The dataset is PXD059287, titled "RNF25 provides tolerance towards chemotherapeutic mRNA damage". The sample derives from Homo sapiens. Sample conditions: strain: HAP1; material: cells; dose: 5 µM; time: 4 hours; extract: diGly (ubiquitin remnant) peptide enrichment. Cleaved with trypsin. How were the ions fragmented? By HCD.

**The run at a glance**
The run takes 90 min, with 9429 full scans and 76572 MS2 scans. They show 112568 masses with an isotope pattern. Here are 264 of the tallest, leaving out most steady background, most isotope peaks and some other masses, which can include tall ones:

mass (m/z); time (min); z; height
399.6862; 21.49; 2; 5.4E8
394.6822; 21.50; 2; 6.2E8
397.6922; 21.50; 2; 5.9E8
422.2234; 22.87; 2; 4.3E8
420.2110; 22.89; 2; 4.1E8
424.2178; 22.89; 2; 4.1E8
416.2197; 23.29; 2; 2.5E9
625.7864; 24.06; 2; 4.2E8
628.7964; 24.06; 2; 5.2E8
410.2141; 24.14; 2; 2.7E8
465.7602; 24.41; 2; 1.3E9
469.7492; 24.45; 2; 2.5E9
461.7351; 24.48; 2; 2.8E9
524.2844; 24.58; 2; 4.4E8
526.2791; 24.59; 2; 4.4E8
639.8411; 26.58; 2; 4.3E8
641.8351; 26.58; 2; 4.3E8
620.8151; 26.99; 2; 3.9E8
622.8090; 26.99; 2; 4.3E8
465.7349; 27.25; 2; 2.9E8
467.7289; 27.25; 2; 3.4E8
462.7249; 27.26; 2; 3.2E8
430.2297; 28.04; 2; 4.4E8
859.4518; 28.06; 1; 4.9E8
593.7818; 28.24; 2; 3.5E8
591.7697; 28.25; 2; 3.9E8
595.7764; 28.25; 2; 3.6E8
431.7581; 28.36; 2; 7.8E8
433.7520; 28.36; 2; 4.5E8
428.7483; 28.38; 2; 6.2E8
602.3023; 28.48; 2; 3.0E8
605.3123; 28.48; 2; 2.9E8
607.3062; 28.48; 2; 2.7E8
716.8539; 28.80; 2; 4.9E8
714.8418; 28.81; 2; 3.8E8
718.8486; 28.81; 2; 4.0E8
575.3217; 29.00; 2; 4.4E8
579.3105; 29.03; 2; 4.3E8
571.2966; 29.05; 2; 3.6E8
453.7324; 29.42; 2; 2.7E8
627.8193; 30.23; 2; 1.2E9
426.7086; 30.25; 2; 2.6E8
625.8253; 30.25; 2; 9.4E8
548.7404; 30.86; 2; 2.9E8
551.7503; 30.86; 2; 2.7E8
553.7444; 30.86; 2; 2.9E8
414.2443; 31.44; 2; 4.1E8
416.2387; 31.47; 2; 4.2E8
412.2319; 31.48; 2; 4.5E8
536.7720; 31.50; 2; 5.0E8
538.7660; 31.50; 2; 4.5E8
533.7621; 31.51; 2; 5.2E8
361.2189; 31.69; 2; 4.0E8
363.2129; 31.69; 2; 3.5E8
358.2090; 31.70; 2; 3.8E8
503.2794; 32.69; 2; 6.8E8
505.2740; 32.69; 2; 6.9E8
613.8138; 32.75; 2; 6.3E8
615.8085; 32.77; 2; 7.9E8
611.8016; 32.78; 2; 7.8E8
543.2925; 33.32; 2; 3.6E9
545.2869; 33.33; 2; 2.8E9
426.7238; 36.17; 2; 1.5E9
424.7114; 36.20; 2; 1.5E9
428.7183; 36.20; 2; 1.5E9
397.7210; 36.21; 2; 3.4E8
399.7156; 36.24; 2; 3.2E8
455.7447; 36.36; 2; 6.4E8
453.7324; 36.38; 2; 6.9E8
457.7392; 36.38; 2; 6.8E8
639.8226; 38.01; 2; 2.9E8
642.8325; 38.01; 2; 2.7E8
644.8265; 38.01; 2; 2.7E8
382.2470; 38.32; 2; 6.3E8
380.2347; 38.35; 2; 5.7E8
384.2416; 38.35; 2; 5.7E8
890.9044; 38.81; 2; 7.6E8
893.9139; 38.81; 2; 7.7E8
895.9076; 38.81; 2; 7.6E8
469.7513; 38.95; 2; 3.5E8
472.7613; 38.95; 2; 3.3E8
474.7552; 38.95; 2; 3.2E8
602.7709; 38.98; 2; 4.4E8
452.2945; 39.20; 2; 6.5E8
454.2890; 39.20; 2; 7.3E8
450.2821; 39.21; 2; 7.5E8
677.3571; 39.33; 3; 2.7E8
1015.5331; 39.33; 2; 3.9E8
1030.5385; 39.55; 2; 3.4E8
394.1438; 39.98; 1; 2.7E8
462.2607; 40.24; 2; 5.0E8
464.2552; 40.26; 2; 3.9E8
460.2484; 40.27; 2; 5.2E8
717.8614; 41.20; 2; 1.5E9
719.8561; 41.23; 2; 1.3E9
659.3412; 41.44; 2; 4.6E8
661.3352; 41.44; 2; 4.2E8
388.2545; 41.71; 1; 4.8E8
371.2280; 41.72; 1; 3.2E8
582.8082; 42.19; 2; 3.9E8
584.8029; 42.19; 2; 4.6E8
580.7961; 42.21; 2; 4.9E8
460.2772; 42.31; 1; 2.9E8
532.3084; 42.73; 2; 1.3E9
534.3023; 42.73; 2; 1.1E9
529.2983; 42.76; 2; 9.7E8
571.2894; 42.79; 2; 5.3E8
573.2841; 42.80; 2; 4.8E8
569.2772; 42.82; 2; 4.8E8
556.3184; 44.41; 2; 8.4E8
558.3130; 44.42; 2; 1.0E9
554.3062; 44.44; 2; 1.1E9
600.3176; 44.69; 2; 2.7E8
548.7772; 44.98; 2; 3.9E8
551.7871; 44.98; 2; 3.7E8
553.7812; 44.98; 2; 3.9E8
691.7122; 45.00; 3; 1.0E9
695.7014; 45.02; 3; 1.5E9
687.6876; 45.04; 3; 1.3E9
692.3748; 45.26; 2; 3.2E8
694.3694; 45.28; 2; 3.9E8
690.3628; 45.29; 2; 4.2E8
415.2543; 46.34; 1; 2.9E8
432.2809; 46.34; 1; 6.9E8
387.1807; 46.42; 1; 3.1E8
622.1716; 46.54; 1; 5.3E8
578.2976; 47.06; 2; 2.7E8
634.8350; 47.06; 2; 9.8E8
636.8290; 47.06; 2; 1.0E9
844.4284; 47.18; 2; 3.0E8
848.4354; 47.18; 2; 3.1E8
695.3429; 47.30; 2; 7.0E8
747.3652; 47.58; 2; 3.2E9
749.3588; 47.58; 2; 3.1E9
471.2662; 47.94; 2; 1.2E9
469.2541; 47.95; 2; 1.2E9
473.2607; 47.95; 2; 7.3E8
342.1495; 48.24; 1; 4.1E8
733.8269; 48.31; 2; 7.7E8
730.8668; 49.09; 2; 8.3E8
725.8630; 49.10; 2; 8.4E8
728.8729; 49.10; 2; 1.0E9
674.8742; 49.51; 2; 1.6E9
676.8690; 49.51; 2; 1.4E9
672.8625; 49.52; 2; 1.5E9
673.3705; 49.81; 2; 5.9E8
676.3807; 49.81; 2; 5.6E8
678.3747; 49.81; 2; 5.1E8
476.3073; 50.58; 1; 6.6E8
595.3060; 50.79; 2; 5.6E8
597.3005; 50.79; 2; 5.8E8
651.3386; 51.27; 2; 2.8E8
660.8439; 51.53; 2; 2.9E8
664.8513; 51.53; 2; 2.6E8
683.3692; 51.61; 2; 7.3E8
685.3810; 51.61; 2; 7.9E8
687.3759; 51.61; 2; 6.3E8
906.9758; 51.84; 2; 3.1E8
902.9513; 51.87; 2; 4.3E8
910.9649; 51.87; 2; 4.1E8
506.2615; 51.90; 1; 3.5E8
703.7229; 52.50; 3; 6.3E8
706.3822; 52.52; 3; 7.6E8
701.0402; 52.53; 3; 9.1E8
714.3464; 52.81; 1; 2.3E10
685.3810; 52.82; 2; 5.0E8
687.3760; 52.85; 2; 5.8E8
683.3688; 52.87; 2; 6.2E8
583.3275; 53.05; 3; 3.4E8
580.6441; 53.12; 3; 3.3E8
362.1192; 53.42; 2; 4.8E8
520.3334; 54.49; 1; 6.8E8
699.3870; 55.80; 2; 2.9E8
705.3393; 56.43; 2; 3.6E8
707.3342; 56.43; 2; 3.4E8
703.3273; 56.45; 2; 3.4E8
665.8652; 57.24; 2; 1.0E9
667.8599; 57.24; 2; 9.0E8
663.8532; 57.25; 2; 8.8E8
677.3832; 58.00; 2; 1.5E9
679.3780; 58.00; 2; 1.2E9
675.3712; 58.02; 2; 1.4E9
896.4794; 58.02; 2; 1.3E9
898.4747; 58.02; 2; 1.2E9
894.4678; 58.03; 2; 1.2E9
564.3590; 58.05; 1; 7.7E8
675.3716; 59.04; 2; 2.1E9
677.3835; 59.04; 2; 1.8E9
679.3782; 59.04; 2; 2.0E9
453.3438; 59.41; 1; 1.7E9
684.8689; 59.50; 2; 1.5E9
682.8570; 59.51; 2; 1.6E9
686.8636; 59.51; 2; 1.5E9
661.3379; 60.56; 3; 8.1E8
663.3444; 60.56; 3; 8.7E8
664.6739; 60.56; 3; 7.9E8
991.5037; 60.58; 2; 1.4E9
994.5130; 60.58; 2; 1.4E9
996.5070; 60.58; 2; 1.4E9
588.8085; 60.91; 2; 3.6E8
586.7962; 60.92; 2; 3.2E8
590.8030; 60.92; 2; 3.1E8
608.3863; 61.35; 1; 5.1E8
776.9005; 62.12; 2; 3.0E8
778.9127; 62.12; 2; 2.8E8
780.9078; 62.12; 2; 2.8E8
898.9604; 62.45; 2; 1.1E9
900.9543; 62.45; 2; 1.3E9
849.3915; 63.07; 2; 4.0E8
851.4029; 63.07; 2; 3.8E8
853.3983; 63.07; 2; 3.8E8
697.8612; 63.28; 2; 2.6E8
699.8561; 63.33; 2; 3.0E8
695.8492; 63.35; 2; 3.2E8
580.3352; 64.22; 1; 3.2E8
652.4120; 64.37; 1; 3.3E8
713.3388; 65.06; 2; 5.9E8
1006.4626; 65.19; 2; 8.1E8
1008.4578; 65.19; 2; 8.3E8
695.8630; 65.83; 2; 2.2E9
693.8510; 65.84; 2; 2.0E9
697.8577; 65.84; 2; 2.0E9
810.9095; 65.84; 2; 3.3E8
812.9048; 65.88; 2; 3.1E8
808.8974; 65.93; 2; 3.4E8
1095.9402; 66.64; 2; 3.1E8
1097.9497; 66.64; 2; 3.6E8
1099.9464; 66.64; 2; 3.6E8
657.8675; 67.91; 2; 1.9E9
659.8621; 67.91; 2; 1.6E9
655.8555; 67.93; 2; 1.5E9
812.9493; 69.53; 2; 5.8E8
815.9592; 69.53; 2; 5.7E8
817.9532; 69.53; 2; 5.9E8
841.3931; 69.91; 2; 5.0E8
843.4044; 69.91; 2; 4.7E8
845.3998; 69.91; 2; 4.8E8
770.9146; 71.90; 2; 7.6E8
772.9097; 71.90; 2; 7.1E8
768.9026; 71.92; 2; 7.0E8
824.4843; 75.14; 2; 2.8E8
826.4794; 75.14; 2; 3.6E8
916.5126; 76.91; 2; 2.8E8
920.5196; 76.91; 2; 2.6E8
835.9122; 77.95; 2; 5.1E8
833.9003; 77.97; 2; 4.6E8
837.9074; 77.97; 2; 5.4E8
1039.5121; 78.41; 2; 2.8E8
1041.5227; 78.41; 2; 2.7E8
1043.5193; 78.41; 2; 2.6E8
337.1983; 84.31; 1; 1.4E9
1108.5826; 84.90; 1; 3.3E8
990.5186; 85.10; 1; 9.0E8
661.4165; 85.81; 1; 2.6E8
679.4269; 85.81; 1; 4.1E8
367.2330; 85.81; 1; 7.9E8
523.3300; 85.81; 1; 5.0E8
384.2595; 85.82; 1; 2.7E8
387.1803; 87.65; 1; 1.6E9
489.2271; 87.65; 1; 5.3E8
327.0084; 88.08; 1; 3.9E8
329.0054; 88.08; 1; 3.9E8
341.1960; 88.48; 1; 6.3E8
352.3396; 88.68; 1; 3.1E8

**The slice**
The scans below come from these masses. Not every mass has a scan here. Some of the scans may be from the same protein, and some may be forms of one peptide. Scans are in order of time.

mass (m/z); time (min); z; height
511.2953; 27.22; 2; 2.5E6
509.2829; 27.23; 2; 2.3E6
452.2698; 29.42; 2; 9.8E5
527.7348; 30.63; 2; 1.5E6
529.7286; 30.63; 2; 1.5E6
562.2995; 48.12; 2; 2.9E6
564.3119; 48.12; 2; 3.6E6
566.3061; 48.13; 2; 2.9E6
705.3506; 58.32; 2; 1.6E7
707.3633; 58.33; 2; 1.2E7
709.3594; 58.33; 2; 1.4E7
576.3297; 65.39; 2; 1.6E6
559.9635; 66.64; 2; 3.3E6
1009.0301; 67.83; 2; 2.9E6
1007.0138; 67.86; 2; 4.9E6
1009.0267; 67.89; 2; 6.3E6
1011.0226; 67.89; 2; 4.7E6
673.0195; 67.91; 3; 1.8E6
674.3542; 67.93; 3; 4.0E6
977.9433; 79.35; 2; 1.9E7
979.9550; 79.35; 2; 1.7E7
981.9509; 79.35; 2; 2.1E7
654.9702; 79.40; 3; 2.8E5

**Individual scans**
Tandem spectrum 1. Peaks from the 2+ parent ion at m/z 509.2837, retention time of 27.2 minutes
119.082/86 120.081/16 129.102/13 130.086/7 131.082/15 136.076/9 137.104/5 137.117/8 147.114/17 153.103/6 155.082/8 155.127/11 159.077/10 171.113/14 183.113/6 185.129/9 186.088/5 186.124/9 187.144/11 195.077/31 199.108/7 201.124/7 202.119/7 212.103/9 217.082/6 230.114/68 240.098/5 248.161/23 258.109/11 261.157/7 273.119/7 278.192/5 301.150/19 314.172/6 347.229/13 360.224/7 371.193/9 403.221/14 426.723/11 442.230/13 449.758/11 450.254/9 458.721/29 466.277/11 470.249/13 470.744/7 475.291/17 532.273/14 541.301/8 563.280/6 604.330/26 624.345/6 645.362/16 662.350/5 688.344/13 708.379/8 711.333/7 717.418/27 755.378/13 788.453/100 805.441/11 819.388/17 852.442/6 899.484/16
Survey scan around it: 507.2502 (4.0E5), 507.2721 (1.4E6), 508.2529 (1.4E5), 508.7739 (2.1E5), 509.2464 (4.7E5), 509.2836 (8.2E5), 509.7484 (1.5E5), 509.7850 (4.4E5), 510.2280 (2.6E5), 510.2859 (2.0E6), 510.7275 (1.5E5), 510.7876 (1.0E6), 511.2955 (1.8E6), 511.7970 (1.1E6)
Matched peaks:
- y1-H2O, 129.102
- y1-NH3, 130.086
- y1, 147.114
- a2, 202.119
- b2-H2O, 212.103
- b2, 230.114
- y2, 248.161
- b3, 301.150
- internal ALE, 314.172
- y3, 347.229
- internal LEQ, 371.193
- internal QALE, 442.230
- y8-H2O++, 449.758
- y4, 475.291
- y5, 604.330
- y6, 717.418
- y7, 788.453
- y8-NH3, 899.484
Top hit: TQALEQVTK
Confidence: almost certain, 99%
Other candidates: -
Protein: Inositol-trisphosphate 3-kinase C (ITPKC, Q96DU7)

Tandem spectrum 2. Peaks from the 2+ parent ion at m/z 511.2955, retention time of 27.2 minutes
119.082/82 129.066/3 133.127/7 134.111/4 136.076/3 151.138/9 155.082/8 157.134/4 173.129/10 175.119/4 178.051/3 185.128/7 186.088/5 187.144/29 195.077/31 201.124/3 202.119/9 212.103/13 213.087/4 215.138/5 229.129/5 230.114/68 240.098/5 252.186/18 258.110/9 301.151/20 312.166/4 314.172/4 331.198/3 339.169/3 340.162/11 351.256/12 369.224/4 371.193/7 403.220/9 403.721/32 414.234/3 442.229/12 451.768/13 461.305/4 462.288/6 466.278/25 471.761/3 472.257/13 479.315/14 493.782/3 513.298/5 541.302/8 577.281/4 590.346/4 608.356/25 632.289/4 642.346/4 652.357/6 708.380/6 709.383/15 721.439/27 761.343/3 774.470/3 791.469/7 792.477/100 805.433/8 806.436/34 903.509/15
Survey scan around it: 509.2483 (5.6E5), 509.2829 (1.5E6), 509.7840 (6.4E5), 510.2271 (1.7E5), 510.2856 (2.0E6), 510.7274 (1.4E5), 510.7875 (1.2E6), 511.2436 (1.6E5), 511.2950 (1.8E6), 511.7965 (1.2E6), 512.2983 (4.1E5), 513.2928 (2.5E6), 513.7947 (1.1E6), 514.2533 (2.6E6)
Against scan 1, this peptide measures about 4.02 Da heavier. The peaks in common include that scan's b2 and b3. Moved by the same mass: scan 1's y1 to 151.138, y2 to 252.186, y3 to 351.256, y4 to 479.315, y5 to 608.356.
Matched peaks:
- y1-H2O, 133.127
- y1-NH3, 134.111
- y1, 151.138
- internal AL-CO, 157.134
- internal VT-CO, 173.129
- internal AL, 185.128
- internal VT, 201.124
- a2, 202.119
- b2-H2O, 212.103
- b2-NH3, 213.087
- b2, 230.114
- internal EQ-H2O, 240.098
- y2, 252.186
- internal EQ, 258.110
- b3, 301.151
- internal ALE, 314.172
- y3, 351.256
- internal LEQ, 371.193
- b4, 414.234
- internal QALE, 442.229
- y8-H2O++, 451.768
- y4-H2O, 461.305
- y4-NH3, 462.288
- y4, 479.315
- y5-H2O, 590.346
- y5, 608.356
- y6, 721.439
- y7-H2O, 774.470
- y7, 792.477
- y8-NH3, 903.509
Top hit: TQALEQVTK(+4)
Confidence: almost certain, 99%
Other candidates: -
Protein: Inositol-trisphosphate 3-kinase C (ITPKC, Q96DU7)

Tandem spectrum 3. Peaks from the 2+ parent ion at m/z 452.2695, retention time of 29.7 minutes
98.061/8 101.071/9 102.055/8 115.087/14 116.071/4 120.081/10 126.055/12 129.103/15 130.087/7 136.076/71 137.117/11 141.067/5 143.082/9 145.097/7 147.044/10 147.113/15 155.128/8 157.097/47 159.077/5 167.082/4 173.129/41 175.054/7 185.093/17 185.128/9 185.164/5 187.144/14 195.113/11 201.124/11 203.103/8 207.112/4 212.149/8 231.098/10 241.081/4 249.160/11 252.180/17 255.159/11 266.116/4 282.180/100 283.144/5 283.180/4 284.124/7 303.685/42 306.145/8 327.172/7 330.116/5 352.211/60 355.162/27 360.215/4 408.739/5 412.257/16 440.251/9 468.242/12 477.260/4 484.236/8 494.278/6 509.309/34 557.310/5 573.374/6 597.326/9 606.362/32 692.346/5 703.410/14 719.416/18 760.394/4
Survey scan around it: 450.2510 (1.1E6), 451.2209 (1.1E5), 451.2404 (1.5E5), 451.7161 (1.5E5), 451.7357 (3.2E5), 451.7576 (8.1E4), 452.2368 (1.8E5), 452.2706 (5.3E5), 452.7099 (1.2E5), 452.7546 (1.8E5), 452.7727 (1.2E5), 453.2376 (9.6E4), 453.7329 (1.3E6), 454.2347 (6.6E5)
Matched peaks:
- y1-H2O, 129.103
- y1-NH3, 130.087
- y1, 147.113
- a2, 173.129
- b2, 201.124
- y5++, 255.159
- y6++, 303.685
- y7++, 352.211
- y4, 412.257
- y5, 509.309
- internal PPPPPA, 557.310
- y6, 606.362
- y7, 703.410
Top hit: SLPPPPPAK
Confidence: almost certain, 99%
Other candidates: -
Protein: Membrane-associated tyrosine- and threonine-specific cdc2-inhibitory kinase (PKMYT1, Q99640)

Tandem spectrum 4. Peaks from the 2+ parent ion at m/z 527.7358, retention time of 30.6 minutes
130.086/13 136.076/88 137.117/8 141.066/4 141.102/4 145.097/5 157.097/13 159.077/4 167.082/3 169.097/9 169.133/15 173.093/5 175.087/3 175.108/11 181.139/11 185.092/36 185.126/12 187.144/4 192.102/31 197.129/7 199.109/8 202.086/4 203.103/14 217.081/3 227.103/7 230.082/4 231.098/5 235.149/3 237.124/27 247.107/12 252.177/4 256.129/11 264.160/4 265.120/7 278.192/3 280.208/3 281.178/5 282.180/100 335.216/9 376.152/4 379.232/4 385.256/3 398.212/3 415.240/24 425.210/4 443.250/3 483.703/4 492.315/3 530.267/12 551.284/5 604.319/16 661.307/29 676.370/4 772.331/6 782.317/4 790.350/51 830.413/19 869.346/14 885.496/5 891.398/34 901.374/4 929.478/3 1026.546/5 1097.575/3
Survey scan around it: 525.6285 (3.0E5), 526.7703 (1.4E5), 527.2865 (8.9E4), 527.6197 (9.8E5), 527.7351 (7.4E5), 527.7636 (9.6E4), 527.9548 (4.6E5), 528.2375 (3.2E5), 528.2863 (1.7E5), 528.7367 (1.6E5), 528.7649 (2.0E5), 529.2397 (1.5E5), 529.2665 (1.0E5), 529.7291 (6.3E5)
Matched peaks:
- Imm-Y, 136.076
- y1, 181.139
- internal TE-CO, 203.103
- internal TE, 231.098
- y2-NH3, 235.149
- a2, 237.124
- b2-H2O, 247.107
- y2, 252.177
- b2, 265.120
- b3-H2O, 376.152
- y3-NH3, 398.212
- y3, 415.240
- y4, 530.267
- y5, 661.307
- y6, 790.350
- y7, 891.398
Top hit: YTEMDYAR(+6)
Confidence: almost certain, 99%
Other candidates: -
Protein: mRNA turnover protein 4 homolog (MRTO4, Q9UKD2)

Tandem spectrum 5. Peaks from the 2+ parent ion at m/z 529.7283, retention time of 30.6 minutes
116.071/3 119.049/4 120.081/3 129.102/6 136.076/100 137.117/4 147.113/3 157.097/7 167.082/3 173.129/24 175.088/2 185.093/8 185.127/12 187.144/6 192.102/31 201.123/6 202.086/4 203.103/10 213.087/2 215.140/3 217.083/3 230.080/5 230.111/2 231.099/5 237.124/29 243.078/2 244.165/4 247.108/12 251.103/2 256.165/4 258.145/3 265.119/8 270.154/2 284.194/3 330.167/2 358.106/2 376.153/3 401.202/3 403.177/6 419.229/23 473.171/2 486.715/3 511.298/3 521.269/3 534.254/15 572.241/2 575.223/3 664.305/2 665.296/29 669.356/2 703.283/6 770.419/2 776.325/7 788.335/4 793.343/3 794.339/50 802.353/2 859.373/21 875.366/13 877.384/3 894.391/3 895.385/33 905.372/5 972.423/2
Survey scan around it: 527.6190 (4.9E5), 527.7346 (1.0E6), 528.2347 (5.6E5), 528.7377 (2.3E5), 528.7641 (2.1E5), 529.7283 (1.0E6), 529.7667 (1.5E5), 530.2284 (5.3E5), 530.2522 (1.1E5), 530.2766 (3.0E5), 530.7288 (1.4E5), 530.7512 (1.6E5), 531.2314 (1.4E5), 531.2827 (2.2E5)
Against scan 4, this peptide measures about 3.98 Da heavier. Shared peaks include scan 4's b2. Shifted by that mass: scan 4's y1 to 185.127, y2 to 256.165, y3 to 419.229, y4 to 534.254, y5 to 665.296.
Matched peaks:
- Imm-Y, 136.076
- y1, 185.127
- internal TE-CO, 203.103
- internal TE-H2O, 213.087
- internal TE, 231.099
- a2, 237.124
- b2-H2O, 247.108
- y2, 256.165
- b2, 265.119
- b3-H2O, 376.153
- y3, 419.229
- y4, 534.254
- y5, 665.296
- y6-H2O, 776.325
- y6, 794.339
- y7-H2O, 877.384
- y7, 895.385
Top hit: YTEMDYAR(+10)
Confidence: almost certain, 99%
Other candidates: -
Protein: mRNA turnover protein 4 homolog (MRTO4, Q9UKD2)

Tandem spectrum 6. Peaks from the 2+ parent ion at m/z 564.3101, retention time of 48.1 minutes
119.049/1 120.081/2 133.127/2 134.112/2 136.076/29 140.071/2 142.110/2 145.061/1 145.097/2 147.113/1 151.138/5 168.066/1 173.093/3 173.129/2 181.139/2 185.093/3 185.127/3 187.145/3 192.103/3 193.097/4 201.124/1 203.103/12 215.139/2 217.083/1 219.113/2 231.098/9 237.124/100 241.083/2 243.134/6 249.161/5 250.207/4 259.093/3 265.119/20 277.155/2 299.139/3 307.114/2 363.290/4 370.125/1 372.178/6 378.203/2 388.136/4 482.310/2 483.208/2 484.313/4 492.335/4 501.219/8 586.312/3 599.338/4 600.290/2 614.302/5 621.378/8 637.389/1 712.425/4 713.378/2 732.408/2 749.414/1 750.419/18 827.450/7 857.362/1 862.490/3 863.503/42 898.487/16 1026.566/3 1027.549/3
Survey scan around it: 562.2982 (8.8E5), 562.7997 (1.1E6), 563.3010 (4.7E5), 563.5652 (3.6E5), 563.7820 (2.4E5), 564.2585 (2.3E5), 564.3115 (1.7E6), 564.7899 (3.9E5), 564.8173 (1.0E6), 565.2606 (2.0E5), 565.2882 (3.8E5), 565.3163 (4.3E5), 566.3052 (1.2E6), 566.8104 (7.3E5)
Matched peaks:
- y1-H2O, 133.127
- y1-NH3, 134.112
- Imm-Y, 136.076
- y1, 151.138
- internal LE-CO, 215.139
- internal EE-CO, 231.098
- a2, 237.124
- internal EE-H2O, 241.083
- internal LE, 243.134
- internal YL-CO, 249.161
- y2, 250.207
- internal EE, 259.093
- b2, 265.119
- internal YL, 277.155
- y3, 363.290
- internal EEE-H2O, 370.125
- internal LEE, 372.178
- b3, 378.203
- internal EEE, 388.136
- y4, 492.335
- internal LEEE, 501.219
- y5, 621.378
- y6-H2O, 732.408
- y6, 750.419
- y7, 863.503
- y8, 1026.566
Top hit: TYLEEELVK(+4)
Confidence: almost certain, 99%
Other candidates: -
Protein: Inositol-trisphosphate 3-kinase C (ITPKC, Q96DU7)

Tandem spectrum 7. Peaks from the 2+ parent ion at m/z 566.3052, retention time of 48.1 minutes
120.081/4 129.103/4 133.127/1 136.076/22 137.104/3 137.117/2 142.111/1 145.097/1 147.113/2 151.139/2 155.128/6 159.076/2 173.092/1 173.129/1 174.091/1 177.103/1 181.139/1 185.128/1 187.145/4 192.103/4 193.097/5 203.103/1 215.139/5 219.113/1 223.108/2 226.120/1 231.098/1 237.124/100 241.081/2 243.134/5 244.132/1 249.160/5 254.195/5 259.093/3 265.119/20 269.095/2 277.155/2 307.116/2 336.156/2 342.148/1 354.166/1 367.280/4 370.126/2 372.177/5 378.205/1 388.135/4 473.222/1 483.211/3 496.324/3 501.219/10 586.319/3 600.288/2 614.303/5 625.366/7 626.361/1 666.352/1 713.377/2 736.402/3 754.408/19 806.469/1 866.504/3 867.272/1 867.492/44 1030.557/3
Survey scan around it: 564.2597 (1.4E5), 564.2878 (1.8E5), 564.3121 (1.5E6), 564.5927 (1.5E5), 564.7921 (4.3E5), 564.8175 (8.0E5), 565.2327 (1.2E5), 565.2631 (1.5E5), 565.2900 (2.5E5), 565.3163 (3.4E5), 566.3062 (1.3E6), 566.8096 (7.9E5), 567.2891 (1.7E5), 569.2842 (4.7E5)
Relative to scan 6, this peptide measures about 3.99 Da heavier. Shared peaks include scan 6's b2 and b3. Moved by the same mass: scan 6's y1 to 155.128, y2 to 254.195, y3 to 367.280, y4 to 496.324, y5 to 625.366.
Matched peaks:
- Imm-Y, 136.076
- y1-H2O, 137.117
- y1, 155.128
- internal LE-CO, 215.139
- internal EE-CO, 231.098
- a2, 237.124
- internal EE-H2O, 241.081
- internal LE, 243.134
- internal YL-CO, 249.160
- y2, 254.195
- internal EE, 259.093
- b2, 265.119
- internal YL, 277.155
- internal LEE-H2O, 354.166
- y3, 367.280
- internal EEE-H2O, 370.126
- internal LEE, 372.177
- b3, 378.205
- internal EEE, 388.135
- y4, 496.324
- internal LEEE, 501.219
- y5, 625.366
- y6-H2O, 736.402
- y6, 754.408
- y7, 867.492
- y8, 1030.557
Top hit: TYLEEELVK(+8)
Confidence: almost certain, 99%
Other candidates: -
Protein: Inositol-trisphosphate 3-kinase C (ITPKC, Q96DU7)

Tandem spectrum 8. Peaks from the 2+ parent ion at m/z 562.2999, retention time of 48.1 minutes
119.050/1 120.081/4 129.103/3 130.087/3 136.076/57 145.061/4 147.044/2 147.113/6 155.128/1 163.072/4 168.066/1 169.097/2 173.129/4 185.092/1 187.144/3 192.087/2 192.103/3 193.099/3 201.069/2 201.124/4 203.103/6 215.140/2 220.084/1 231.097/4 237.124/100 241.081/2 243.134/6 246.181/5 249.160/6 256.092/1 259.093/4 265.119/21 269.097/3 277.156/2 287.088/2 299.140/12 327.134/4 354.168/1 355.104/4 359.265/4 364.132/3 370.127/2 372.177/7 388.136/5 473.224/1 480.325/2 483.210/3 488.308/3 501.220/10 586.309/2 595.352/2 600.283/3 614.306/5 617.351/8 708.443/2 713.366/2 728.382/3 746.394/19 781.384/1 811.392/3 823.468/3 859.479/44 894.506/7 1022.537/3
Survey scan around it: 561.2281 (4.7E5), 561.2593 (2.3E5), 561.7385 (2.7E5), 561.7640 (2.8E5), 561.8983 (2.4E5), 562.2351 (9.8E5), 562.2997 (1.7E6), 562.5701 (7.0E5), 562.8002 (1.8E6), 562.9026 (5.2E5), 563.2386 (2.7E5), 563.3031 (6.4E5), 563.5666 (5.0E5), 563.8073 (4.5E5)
Compared with scan 6, the neutral mass is about 4.02 Da lighter. Shared peaks include scan 6's b2. Moved by the same mass: scan 6's y1 to 147.113, y2 to 246.181, y3 to 359.265, y4 to 488.308, y5 to 617.351.
Matched peaks:
- y1-H2O, 129.103
- y1-NH3, 130.087
- Imm-Y, 136.076
- y1, 147.113
- internal LE-CO, 215.140
- internal EE-CO, 231.097
- a2, 237.124
- internal EE-H2O, 241.081
- internal LE, 243.134
- y2, 246.181
- internal YL-CO, 249.160
- internal EE, 259.093
- b2, 265.119
- internal YL, 277.156
- internal LEE-H2O, 354.168
- y3, 359.265
- internal EEE-H2O, 370.127
- internal LEE, 372.177
- internal EEE, 388.136
- y4, 488.308
- internal LEEE, 501.220
- y5, 617.351
- y6-H2O, 728.382
- y6, 746.394
- y7, 859.479
- y8, 1022.537
Top hit: TYLEEELVK
Confidence: almost certain, 99%
Other candidates: -
Protein: Inositol-trisphosphate 3-kinase C (ITPKC, Q96DU7)

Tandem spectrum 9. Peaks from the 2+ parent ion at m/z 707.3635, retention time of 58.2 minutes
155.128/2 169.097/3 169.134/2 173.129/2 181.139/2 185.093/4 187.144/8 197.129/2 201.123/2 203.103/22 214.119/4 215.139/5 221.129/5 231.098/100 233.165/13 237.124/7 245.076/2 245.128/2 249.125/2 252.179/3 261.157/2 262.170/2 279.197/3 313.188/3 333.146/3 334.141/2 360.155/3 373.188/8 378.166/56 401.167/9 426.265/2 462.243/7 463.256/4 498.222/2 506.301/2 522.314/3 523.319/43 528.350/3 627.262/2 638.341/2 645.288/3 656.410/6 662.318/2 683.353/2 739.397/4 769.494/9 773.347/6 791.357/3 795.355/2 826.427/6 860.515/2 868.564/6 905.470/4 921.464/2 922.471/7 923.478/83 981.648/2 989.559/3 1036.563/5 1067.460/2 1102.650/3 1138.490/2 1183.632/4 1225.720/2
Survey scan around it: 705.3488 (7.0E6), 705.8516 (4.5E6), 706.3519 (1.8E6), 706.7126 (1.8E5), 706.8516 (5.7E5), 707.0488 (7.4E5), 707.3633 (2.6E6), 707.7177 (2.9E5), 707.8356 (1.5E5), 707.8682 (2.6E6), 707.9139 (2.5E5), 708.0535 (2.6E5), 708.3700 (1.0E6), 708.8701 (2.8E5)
Matched peaks:
- internal PS, 185.093
- a2, 203.103
- b2, 231.098
- internal PF, 245.128
- y2-NH3, 262.170
- y2, 279.197
- b3-H2O, 360.155
- internal PFQ, 373.188
- b3, 378.166
- internal PSTD, 401.167
- y3, 426.265
- y8++, 462.243
- internal PSTDP, 498.222
- y4, 523.319
- y5, 638.341
- internal PSTDPF, 645.288
- y6, 739.397
- y7, 826.427
- y8-H2O, 905.470
- y8, 923.478
- y9, 1036.563
- y10, 1183.632
Top hit: TEFIPSTDPFQK(+4)
Confidence: almost certain, 99%
Other candidates: -
Protein: Coiled-coil domain-containing protein 134 (CCDC134, Q9H6E4)

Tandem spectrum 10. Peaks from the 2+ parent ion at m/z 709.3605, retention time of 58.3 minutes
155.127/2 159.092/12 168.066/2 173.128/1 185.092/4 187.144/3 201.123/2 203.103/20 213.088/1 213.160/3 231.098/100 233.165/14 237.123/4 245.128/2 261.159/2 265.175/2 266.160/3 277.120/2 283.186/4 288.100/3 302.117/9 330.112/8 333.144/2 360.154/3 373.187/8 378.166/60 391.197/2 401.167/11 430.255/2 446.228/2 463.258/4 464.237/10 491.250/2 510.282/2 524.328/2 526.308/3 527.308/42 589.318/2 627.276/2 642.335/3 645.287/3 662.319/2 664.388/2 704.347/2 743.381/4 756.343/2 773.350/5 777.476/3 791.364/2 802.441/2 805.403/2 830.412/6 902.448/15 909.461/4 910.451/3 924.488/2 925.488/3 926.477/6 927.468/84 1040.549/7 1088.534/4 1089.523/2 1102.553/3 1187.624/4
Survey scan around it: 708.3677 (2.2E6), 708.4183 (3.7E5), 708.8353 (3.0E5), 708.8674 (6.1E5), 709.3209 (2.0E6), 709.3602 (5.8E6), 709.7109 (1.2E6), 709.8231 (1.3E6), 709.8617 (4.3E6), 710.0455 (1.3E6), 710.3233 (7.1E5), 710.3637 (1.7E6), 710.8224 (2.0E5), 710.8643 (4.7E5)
Relative to scan 9, the neutral mass is about 3.99 Da heavier. Recurring here: scan 9's b2 and b3. Shifted by that mass: scan 9's y2 to 283.186, y3 to 430.255, y4 to 527.308, y5 to 642.335, y6 to 743.381.
Matched peaks:
- y1, 155.127
- internal PS, 185.092
- a2, 203.103
- b2-H2O, 213.088
- b2, 231.098
- internal FI-CO, 233.165
- internal PF, 245.128
- internal FI, 261.159
- y2-H2O, 265.175
- y2-NH3, 266.160
- internal EF, 277.120
- y2, 283.186
- b3-H2O, 360.154
- internal PFQ, 373.187
- b3, 378.166
- internal PSTD, 401.167
- y3, 430.255
- a4, 463.258
- y8++, 464.237
- b4, 491.250
- y4-NH3, 510.282
- y4, 527.308
- y5, 642.335
- internal PSTDPF, 645.287
- y6, 743.381
- y7, 830.412
- y8-H2O, 909.461
- y8, 927.468
- y9, 1040.549
- y10, 1187.624
Top hit: TEFIPSTDPFQK(+8)
Confidence: almost certain, 99%
Other candidates: -
Protein: Coiled-coil domain-containing protein 134 (CCDC134, Q9H6E4)

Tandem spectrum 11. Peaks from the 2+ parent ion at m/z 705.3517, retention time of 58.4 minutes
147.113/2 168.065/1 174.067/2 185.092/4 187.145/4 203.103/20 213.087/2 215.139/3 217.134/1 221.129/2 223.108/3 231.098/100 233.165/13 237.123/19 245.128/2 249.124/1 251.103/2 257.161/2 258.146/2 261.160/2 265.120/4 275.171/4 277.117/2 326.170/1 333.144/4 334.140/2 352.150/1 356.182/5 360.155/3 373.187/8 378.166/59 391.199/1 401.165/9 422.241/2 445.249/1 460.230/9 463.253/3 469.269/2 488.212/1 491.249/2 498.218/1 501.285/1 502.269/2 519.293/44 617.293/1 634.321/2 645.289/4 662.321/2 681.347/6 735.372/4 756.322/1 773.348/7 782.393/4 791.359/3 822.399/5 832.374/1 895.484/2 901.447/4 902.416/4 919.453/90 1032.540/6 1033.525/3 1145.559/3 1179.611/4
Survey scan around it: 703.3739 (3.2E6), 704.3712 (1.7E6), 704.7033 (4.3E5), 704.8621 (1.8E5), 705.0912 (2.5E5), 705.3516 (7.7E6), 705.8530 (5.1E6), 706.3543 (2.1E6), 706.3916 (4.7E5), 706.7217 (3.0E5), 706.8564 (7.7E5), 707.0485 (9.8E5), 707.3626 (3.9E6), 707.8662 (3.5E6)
Relative to scan 9, this peptide measures about 4.02 Da lighter. Shared peaks include scan 9's b2 and b3. Shifted by that mass: scan 9's y2 to 275.171, y3 to 422.241, y4 to 519.293, y5 to 634.321, y6 to 735.372.
Matched peaks:
- y1, 147.113
- internal PS, 185.092
- a2, 203.103
- b2-H2O, 213.087
- internal PF-CO, 217.134
- b2, 231.098
- internal FI-CO, 233.165
- internal PF, 245.128
- internal EF-CO, 249.124
- y2-H2O, 257.161
- y2-NH3, 258.146
- internal FI, 261.160
- y2, 275.171
- internal EF, 277.117
- b3-H2O, 360.155
- internal PFQ, 373.187
- b3, 378.166
- internal PSTD, 401.165
- y3, 422.241
- y8++, 460.230
- a4, 463.253
- internal DPFQ, 488.212
- b4, 491.249
- internal PSTDP, 498.218
- y4-H2O, 501.285
- y4-NH3, 502.269
- y4, 519.293
- y5-NH3, 617.293
- y5, 634.321
- internal PSTDPF, 645.289
- y6, 735.372
- y7, 822.399
- y8-H2O, 901.447
- y8, 919.453
- y9, 1032.540
- y10, 1179.611
Top hit: TEFIPSTDPFQK
Confidence: almost certain, 99%
Other candidates: -
Protein: Coiled-coil domain-containing protein 134 (CCDC134, Q9H6E4)

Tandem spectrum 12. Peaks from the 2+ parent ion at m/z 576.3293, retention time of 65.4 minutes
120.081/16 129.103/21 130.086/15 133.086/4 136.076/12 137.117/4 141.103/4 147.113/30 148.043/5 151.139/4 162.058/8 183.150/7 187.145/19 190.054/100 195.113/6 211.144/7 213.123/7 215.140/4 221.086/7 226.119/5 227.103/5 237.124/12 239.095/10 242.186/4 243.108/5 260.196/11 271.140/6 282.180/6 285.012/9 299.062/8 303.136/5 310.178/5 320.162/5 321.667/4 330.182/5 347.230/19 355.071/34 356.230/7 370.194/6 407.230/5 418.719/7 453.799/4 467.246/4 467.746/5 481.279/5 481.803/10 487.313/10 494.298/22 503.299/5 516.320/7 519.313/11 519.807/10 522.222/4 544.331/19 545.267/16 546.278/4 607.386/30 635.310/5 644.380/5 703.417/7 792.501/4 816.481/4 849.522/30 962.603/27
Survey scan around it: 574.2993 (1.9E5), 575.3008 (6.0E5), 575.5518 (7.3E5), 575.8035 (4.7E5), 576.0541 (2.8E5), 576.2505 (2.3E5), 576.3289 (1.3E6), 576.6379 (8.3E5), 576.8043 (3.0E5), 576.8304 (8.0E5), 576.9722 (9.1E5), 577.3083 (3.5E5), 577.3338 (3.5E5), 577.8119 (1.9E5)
Matched peaks:
- Imm-F, 120.081
- y1-H2O, 129.103
- y1-NH3, 130.086
- y1, 147.113
- a1, 162.058
- b1, 190.054
- y2-H2O, 242.186
- y2, 260.196
- b2, 303.136
- y3, 347.230
- internal IK(gg), 356.230
- b3-CH4SO, 481.279
- y7++, 481.803
- y4, 494.298
- internal K(gg)LF, 503.299
- precursor-CH4SO++, 544.331
- b3, 545.267
- y5, 607.386
- y6, 849.522
- y7, 962.603
Top hit: (ac)-M(ox)IK(gg)LFSLK
Confidence: almost certain, 99%
Other candidates: -
Protein: NEDD8-conjugating enzyme Ubc12 (UBE2M, P61081)

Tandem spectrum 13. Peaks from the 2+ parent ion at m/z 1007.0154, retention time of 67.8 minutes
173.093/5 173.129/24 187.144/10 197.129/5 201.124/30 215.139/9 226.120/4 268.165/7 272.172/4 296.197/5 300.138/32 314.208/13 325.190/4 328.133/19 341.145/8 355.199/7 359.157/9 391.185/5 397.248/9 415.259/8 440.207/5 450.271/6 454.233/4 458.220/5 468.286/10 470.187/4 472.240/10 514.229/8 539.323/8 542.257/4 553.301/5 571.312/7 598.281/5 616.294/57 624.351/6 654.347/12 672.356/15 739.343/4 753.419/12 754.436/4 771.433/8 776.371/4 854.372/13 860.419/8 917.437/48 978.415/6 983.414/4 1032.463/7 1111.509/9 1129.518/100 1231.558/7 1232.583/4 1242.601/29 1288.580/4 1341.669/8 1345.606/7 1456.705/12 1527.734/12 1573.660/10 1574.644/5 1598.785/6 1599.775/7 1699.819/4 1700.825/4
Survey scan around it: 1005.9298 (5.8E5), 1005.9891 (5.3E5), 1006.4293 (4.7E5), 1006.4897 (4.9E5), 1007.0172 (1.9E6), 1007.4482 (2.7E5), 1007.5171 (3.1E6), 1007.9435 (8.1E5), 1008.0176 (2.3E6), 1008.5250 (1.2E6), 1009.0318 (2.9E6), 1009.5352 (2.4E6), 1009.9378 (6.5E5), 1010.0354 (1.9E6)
Matched peaks:
- internal TA, 173.093
- a2, 173.129
- internal LT-CO, 187.144
- internal LT-H2O, 197.129
- b2, 201.124
- internal LT, 215.139
- internal PQ, 226.120
- b3-H2O, 296.197
- b3, 314.208
- internal PQD, 341.145
- internal TAAD, 359.157
- y3, 391.185
- b4-H2O, 397.248
- b4, 415.259
- b5-H2O, 468.286
- internal PQDE, 470.187
- internal PDGPF, 514.229
- b6-H2O, 539.323
- y5-H2O, 598.281
- y5, 616.294
- b7-H2O, 654.347
- b7, 672.356
- b8-H2O, 753.419
- b8, 771.433
- y7, 860.419
- y8, 917.437
- y9, 1032.463
- y10-H2O, 1111.509
- y10, 1129.518
- y11, 1242.601
- y12, 1341.669
- y13, 1456.705
- y14, 1527.734
- y15, 1598.785
- y15 isotope, 1599.775
- y16, 1699.819
- y16 isotope, 1700.825
Top hit: TVLTAADVLPDGPFPQDEK
Confidence: almost certain, 99%
Other candidates: -
Protein: Coiled-coil domain-containing protein 134 (CCDC134, Q9H6E4)

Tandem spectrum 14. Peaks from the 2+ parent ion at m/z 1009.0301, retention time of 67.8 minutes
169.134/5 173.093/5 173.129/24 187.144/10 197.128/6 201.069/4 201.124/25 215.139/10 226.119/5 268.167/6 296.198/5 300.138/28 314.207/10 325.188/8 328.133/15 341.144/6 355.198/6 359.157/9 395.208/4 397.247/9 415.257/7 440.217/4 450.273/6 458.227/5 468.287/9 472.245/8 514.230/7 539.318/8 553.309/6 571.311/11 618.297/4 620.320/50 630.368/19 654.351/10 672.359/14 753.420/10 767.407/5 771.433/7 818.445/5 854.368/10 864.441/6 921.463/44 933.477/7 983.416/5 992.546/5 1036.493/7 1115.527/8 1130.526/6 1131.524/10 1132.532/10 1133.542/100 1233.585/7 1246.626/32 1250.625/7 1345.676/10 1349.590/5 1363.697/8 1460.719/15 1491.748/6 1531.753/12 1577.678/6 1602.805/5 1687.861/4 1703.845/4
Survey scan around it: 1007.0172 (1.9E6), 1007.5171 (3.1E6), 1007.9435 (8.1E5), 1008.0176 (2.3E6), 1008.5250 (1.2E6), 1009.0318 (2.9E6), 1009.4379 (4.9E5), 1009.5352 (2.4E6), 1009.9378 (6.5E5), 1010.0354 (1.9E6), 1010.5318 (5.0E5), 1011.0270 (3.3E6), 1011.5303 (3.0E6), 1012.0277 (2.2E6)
Compared with scan 13, this peptide measures about 4.03 Da heavier. The peaks in common include that scan's b2, b3, b4, b7 and b8. Moved by the same mass: that scan's y3 to 395.208, y5 to 620.320, y7 to 864.441, y8 to 921.463, y9 to 1036.493.
Matched peaks:
- internal TA, 173.093
- a2, 173.129
- internal LT-CO, 187.144
- internal LT-H2O, 197.128
- b2, 201.124
- internal LT, 215.139
- internal PQ, 226.119
- b3-H2O, 296.198
- b3, 314.207
- internal PQD, 341.144
- internal TAAD, 359.157
- y3, 395.208
- b4-H2O, 397.247
- b4, 415.257
- b5-H2O, 468.287
- internal PDGPF, 514.230
- b6-H2O, 539.318
- y5, 620.320
- b7-H2O, 654.351
- b7, 672.359
- b8-H2O, 753.420
- b8, 771.433
- y7, 864.441
- y8, 921.463
- y9, 1036.493
- y10-H2O, 1115.527
- y10, 1133.542
- y11, 1246.626
- y13, 1460.719
- y14, 1531.753
- y15, 1602.805
- y16, 1703.845
Top hit: TVLTAADVLPDGPFPQDEK(+4)
Confidence: almost certain, 99%
Other candidates: -
Protein: Coiled-coil domain-containing protein 134 (CCDC134, Q9H6E4)

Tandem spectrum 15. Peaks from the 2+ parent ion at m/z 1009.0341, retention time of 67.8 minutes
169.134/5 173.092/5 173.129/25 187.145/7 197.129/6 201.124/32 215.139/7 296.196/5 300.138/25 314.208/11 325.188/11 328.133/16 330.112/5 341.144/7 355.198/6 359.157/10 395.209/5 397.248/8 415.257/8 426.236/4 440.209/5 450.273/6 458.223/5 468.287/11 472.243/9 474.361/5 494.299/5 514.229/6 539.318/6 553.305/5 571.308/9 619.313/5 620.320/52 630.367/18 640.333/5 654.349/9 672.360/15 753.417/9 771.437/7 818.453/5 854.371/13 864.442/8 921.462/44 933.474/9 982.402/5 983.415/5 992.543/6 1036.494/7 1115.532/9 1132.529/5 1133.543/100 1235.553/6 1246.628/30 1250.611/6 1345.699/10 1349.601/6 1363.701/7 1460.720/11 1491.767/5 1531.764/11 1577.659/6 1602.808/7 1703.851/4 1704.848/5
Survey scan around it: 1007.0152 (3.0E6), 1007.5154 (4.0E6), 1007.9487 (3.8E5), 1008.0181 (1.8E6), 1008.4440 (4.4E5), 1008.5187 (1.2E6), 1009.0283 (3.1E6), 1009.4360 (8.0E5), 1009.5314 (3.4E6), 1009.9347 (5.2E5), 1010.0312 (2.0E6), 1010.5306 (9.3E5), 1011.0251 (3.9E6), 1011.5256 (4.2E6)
The same precursor as scan 14 and at about the same time. Recurring here: scan 14's y8, y9, y10, y11, y13, y14, y15 and y16.
Matched peaks:
- internal TA, 173.092
- a2, 173.129
- internal LT-CO, 187.145
- internal LT-H2O, 197.129
- b2, 201.124
- internal LT, 215.139
- b3-H2O, 296.196
- b3, 314.208
- internal TAAD, 359.157
- y3, 395.209
- b4-H2O, 397.248
- b4, 415.257
- b5-H2O, 468.287
- internal PDGPF, 514.229
- b6-H2O, 539.318
- y5, 620.320
- b7-H2O, 654.349
- b7, 672.360
- b8-H2O, 753.417
- b8, 771.437
- y7, 864.442
- y8, 921.462
- y9, 1036.494
- y10-H2O, 1115.532
- y10, 1133.543
- y11, 1246.628
- y12, 1345.699
- y13, 1460.720
- y14, 1531.764
- y15, 1602.808
- y16, 1703.851
- y16 isotope, 1704.848
Top hit: TVLTAADVLPDGPFPQDEK(+4)
Confidence: highly likely, 90%
Other candidates: -
Protein: Coiled-coil domain-containing protein 134 (CCDC134, Q9H6E4)

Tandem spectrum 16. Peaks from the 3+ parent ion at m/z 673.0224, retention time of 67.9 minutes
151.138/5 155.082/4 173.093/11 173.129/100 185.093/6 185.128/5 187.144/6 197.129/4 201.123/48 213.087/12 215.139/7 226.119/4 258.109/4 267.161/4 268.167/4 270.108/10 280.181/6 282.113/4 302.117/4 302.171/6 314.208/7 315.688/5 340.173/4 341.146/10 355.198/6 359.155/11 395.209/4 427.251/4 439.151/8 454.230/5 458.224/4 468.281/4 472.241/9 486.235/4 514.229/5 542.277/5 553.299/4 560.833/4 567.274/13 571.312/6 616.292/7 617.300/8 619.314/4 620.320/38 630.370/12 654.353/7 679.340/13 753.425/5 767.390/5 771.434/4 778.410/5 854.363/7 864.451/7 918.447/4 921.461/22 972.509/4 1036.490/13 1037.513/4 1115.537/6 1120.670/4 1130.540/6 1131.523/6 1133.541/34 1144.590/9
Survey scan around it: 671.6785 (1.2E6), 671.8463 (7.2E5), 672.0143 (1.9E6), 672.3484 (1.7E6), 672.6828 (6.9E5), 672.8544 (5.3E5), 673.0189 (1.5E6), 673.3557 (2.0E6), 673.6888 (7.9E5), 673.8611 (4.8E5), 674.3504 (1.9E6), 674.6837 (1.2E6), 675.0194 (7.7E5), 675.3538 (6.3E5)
The same neutral mass as scan 14, at another charge and at about the same time. Shared peaks include scan 14's b3, b8, y3, y5, y7, y8, y9 and y10.
Matched peaks:
- y1, 151.138
- internal GP, 155.082
- internal TA, 173.093
- a2, 173.129
- internal PD-CO, 185.093
- internal LT-CO, 187.144
- internal LT-H2O, 197.129
- b2, 201.123
- internal PD, 213.087
- internal LT, 215.139
- internal PQ, 226.119
- internal AAD, 258.109
- internal PDG, 270.108
- y2, 280.181
- b3, 314.208
- internal PQD, 341.146
- internal TAAD, 359.155
- y3, 395.209
- b5-H2O, 468.281
- internal PDGPF, 514.229
- y10++, 567.274
- y5, 620.320
- b7-H2O, 654.353
- y6, 767.390
- b8, 771.434
- y7, 864.451
- y8, 921.461
- y9, 1036.490
- y10-H2O, 1115.537
- y10, 1133.541
Top hit: TVLTAADVLPDGPFPQDEK(+4)
Confidence: almost certain, 99%
Other candidates: -
Protein: Coiled-coil domain-containing protein 134 (CCDC134, Q9H6E4)

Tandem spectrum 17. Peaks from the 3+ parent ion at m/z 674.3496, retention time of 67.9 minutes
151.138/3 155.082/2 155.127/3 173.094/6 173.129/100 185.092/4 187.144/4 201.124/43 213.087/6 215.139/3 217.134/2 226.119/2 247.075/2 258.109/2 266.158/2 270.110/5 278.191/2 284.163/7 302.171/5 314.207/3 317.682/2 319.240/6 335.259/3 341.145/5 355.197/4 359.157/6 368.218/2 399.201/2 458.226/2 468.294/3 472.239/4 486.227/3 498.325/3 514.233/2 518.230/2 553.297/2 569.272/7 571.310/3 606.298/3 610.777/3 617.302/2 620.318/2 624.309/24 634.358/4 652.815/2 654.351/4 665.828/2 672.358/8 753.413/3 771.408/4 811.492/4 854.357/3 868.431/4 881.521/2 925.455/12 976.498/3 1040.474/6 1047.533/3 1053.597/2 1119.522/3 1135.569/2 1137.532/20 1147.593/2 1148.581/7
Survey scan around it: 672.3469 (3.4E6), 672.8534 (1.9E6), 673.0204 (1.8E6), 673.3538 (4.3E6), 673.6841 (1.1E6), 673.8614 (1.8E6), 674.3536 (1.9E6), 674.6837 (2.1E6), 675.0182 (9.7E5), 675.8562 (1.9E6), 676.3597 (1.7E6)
Against scan 13, the neutral mass is about 8.01 Da heavier. Shared peaks include scan 13's b2, b3 and b7. Shifted by that mass: scan 13's y3 to 399.201, y5 to 624.309, y7 to 868.431, y8 to 925.455, y9 to 1040.474.
Matched peaks:
- internal GP, 155.082
- y1, 155.127
- internal TA, 173.094
- a2, 173.129
- internal PD-CO, 185.092
- internal LT-CO, 187.144
- b2, 201.124
- internal PD, 213.087
- internal LT, 215.139
- internal PQ, 226.119
- internal AAD, 258.109
- y2-H2O, 266.158
- internal PDG, 270.110
- b3, 314.207
- internal PQD, 341.145
- internal TAAD, 359.157
- y3, 399.201
- internal PDGPF, 514.233
- y10++, 569.272
- y5-H2O, 606.298
- y11-NH3++, 617.302
- y5, 624.309
- b7-H2O, 654.351
- b7, 672.358
- b8-H2O, 753.413
- y7, 868.431
- y8, 925.455
- y9, 1040.474
- y10-H2O, 1119.522
- y10, 1137.532
Top hit: TVLTAADVLPDGPFPQDEK(+8)
Confidence: almost certain, 99%
Other candidates: -
Protein: Coiled-coil domain-containing protein 134 (CCDC134, Q9H6E4)

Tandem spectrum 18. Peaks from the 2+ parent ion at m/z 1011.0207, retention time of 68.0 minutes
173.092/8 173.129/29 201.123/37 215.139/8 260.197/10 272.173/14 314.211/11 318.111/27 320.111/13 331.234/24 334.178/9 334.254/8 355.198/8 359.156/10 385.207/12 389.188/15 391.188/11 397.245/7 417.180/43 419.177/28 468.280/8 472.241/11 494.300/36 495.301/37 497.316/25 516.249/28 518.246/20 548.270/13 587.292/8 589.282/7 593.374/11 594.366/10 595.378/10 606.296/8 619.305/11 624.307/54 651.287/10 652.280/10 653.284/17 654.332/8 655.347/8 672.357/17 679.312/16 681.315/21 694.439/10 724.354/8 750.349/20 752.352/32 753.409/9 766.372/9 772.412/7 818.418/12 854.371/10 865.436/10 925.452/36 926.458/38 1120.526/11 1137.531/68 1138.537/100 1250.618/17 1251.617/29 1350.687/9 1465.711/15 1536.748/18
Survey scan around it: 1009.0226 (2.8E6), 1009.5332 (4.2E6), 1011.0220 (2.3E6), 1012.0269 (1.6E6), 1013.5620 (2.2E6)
Same neutral mass as scan 17, in a different charge state and at about the same time. Recurring here: scan 17's b2, b3, b7, y5, y8 and y10.
Matched peaks:
- a2, 173.129
- b2, 201.123
- b3, 314.211
- internal TAAD, 359.156
- b4-H2O, 397.245
- internal DGPF, 417.180
- b5-H2O, 468.280
- y5-H2O, 606.296
- y5, 624.307
- b7, 672.357
- b8-H2O, 753.409
- y8, 925.452
- y8 isotope, 926.458
- y10, 1137.531
- y11, 1250.618
Top hit: TVLTAADVLPDGPFPQDEK(+8)
Confidence: highly likely, 90%
Other candidates: -
Protein: Coiled-coil domain-containing protein 134 (CCDC134, Q9H6E4)

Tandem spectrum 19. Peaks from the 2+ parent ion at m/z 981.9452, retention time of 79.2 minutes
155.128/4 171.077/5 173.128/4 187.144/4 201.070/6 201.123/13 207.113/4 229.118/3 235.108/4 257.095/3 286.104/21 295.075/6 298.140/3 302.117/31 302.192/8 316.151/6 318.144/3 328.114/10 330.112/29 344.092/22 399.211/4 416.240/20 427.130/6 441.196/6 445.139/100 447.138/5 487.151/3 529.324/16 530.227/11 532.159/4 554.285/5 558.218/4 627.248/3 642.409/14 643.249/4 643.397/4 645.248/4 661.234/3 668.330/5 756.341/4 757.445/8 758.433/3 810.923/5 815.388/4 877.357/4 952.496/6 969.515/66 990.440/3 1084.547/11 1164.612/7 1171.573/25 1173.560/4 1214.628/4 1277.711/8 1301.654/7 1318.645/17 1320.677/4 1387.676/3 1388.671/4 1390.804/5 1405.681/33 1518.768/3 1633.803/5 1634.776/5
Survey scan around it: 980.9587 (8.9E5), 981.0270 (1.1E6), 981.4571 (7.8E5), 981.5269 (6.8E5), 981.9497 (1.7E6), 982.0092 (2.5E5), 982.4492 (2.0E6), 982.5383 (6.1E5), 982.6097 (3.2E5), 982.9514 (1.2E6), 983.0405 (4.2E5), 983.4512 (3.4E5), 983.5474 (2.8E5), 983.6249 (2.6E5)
Matched peaks:
- y1, 155.128
- internal IS-CO, 173.128
- internal IS, 201.123
- internal SF-CO, 207.113
- internal DI, 229.118
- internal SF, 235.108
- internal DIS-H2O, 298.140
- a2, 302.117
- y2, 302.192
- internal DIS, 316.151
- internal DPD, 328.114
- b2, 330.112
- internal C[+125.0477]D, 344.092
- y3-NH3, 399.211
- y3, 416.240
- b3-H2O, 427.130
- b3, 445.139
- y4, 529.324
- a4, 530.227
- internal PDDLL, 554.285
- b4, 558.218
- b5-H2O, 627.248
- y5, 642.409
- b5, 645.248
- internal PDDLLN, 668.330
- y6, 757.445
- y8-NH3, 952.496
- y8, 969.515
- y9, 1084.547
- y10, 1171.573
- y11, 1318.645
- y12-H2O, 1387.676
- y12-NH3, 1388.671
- y12, 1405.681
- y13, 1518.768
- y14, 1633.803
Top hit: TC[+125.0477]DISFSDPDDLLNFK[+8.0142]
Confidence: highly likely, 90%
Other candidates: -
Protein: NEDD8-conjugating enzyme Ubc12 (UBE2M, P61081)

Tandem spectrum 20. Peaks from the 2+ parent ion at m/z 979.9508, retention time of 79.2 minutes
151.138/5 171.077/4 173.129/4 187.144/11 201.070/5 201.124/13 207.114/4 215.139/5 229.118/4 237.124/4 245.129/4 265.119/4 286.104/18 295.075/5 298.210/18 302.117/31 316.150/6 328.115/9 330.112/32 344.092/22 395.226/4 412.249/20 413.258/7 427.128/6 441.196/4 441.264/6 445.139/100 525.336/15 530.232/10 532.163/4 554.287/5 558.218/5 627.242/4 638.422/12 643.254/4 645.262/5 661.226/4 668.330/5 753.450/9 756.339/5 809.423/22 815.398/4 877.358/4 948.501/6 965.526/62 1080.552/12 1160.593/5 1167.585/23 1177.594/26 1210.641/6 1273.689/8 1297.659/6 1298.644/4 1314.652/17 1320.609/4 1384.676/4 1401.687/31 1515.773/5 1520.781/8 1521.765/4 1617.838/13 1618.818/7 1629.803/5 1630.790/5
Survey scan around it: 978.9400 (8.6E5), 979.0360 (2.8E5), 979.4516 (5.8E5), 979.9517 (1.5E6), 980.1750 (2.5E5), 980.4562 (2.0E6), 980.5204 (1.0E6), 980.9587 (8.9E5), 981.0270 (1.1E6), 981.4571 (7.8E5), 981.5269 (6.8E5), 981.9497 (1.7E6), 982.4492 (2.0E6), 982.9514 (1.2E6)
Compared with scan 19, the neutral mass is about 3.99 Da lighter. The peaks in common include that scan's b2, b3, b4 and b5. Moved by the same mass: that scan's y1 to 151.138, y2 to 298.210, y3 to 412.249, y4 to 525.336, y5 to 638.422.
Matched peaks:
- y1, 151.138
- internal IS-CO, 173.129
- internal IS, 201.124
- internal DI, 229.118
- y2, 298.210
- a2, 302.117
- internal DIS, 316.150
- internal DPD, 328.115
- b2, 330.112
- internal C[+125.0477]D, 344.092
- y3-NH3, 395.226
- y3, 412.249
- b3-H2O, 427.128
- internal PDDL, 441.196
- b3, 445.139
- y4, 525.336
- a4, 530.232
- internal PDDLL, 554.287
- b4, 558.218
- b5-H2O, 627.242
- y5, 638.422
- b5, 645.262
- internal PDDLLN, 668.330
- y6, 753.450
- y14++, 815.398
- y8-NH3, 948.501
- y8, 965.526
- y9, 1080.552
- y10, 1167.585
- y11, 1314.652
- y12-NH3, 1384.676
- y12, 1401.687
- y14, 1629.803
Top hit: TC[+125.0477]DISFSDPDDLLNFK[+4.0251]
Confidence: highly likely, 90%
Other candidates: -
Protein: NEDD8-conjugating enzyme Ubc12 (UBE2M, P61081)

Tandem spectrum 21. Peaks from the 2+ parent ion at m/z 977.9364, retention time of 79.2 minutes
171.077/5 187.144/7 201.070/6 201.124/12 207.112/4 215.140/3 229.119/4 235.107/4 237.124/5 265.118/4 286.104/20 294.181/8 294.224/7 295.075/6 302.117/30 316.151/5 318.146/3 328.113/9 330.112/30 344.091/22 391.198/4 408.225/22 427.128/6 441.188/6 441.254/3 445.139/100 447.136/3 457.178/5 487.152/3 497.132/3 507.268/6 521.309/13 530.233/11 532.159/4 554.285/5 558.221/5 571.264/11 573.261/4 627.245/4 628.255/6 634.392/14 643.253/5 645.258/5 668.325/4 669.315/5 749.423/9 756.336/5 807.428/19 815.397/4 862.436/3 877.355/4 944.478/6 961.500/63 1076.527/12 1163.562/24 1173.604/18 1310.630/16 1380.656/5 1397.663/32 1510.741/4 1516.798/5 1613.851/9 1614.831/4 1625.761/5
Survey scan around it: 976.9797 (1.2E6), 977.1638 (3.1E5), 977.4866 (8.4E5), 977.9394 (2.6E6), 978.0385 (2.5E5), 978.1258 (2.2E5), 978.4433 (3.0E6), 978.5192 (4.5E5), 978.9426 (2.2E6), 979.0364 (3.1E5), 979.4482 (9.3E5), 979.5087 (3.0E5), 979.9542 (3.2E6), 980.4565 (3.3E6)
Compared with scan 20, this peptide measures about 4.03 Da lighter. Shared peaks include that scan's b2, b3, b4 and b5. Shifted by that mass: scan 20's y2 to 294.181, y3 to 408.225, y4 to 521.309, y5 to 634.392, y6 to 749.423.
Matched peaks:
- internal IS, 201.124
- internal SF-CO, 207.112
- internal DI, 229.119
- internal SF, 235.107
- y2, 294.181
- a2, 302.117
- internal DIS, 316.151
- internal DPD, 328.113
- b2, 330.112
- internal C[+125.0477]D, 344.091
- y3-NH3, 391.198
- y3, 408.225
- b3-H2O, 427.128
- b3, 445.139
- internal C[+125.0477]DI, 457.178
- y4, 521.309
- internal PDDLL, 554.285
- b4, 558.221
- b5-H2O, 627.245
- y5, 634.392
- b5, 645.258
- internal PDDLLN, 668.325
- y6, 749.423
- y8-NH3, 944.478
- y8, 961.500
- y9, 1076.527
- y10, 1163.562
- y11, 1310.630
- y12, 1397.663
- y13, 1510.741
- y14, 1625.761
Top hit: TC[+125.0477]DISFSDPDDLLNFK
Confidence: highly likely, 90%
Other candidates: -
Protein: NEDD8-conjugating enzyme Ubc12 (UBE2M, P61081)

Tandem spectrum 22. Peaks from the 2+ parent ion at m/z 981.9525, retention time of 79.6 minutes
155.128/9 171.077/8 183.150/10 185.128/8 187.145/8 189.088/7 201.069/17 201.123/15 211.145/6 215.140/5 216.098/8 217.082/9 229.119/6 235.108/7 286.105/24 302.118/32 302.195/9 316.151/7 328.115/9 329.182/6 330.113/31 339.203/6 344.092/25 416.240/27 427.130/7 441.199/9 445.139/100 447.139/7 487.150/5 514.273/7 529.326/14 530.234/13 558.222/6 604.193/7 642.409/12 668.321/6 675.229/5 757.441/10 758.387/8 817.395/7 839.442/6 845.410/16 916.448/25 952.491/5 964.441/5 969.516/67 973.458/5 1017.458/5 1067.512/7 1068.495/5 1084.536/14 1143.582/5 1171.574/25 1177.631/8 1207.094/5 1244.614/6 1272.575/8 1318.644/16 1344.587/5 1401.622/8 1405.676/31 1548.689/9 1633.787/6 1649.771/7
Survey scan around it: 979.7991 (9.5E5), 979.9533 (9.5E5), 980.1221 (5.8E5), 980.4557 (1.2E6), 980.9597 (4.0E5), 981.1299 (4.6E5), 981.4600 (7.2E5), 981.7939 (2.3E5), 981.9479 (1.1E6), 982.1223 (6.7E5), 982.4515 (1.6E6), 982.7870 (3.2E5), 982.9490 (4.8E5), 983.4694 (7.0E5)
Same precursor as scan 19 and at about the same time. Shared peaks include that scan's y5, y6, y8, y9, y10, y11, y12 and y14.
Matched peaks:
- y1, 155.128
- internal IS, 201.123
- internal DI, 229.119
- internal SF, 235.108
- a2, 302.118
- y2, 302.195
- internal DIS, 316.151
- internal DPD, 328.115
- b2, 330.113
- internal C[+125.0477]D, 344.092
- y3, 416.240
- b3-H2O, 427.130
- internal PDDL, 441.199
- b3, 445.139
- y4, 529.326
- b4, 558.222
- y5, 642.409
- y6, 757.441
- y14++, 817.395
- y8-NH3, 952.491
- y8, 969.516
- y9-NH3, 1067.512
- y9, 1084.536
- y10, 1171.574
- y11, 1318.644
- y12, 1405.676
- y14, 1633.787
Top hit: TC[+125.0477]DISFSDPDDLLNFK[+8.0142]
Confidence: highly likely, 90%
Other candidates: -
Protein: NEDD8-conjugating enzyme Ubc12 (UBE2M, P61081)

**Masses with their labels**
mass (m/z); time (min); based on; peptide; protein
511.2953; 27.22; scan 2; TQALEQVTK(+4); ITPKC
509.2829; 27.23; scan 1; TQALEQVTK; ITPKC
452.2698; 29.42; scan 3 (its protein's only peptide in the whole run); SLPPPPPAK; PKMYT1 (rests on one peptide)
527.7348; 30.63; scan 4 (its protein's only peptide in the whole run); YTEMDYAR(+6); MRTO4 (rests on one peptide)
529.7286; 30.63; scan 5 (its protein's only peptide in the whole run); YTEMDYAR(+10); MRTO4 (rests on one peptide)
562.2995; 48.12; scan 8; TYLEEELVK; ITPKC
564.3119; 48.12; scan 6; TYLEEELVK(+4); ITPKC
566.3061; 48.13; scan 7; TYLEEELVK(+8); ITPKC
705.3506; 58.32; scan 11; TEFIPSTDPFQK; CCDC134
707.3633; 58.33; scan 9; TEFIPSTDPFQK(+4); CCDC134
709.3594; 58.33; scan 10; TEFIPSTDPFQK(+8); CCDC134
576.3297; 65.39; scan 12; (ac)-M(ox)IK(gg)LFSLK; UBE2M
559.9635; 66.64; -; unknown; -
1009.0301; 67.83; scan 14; TVLTAADVLPDGPFPQDEK(+4); CCDC134
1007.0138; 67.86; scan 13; TVLTAADVLPDGPFPQDEK; CCDC134
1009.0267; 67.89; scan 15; TVLTAADVLPDGPFPQDEK(+4); CCDC134
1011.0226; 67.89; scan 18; TVLTAADVLPDGPFPQDEK(+8); CCDC134
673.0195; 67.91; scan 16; TVLTAADVLPDGPFPQDEK(+4); CCDC134
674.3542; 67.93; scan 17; TVLTAADVLPDGPFPQDEK(+8); CCDC134
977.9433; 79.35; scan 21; TC[+125.0477]DISFSDPDDLLNFK; UBE2M
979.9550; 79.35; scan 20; TC[+125.0477]DISFSDPDDLLNFK[+4.0251]; UBE2M
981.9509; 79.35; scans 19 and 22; TC[+125.0477]DISFSDPDDLLNFK[+8.0142]; UBE2M
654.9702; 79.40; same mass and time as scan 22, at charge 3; TC[+125.0477]DISFSDPDDLLNFK[+8.0142]; UBE2M

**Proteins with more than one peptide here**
- Scans 1, 2, 6, 7 and 8: 2 peptides of Inositol-trisphosphate 3-kinase C (ITPKC, Q96DU7). These scans cover residues 491-499 and 571-579 of its 683 residues.
- Scans 9, 10, 11, 13, 14, 15, 16, 17 and 18: 2 peptides of Coiled-coil domain-containing protein 134 (CCDC134, Q9H6E4). These scans cover residues 82-100 and 187-198 of its 229 residues.
- Scans 12, 19, 20, 21 and 22: 2 peptides of NEDD8-conjugating enzyme Ubc12 (UBE2M, P61081). These scans cover residues 1-8 and 46-61 of its 183 residues.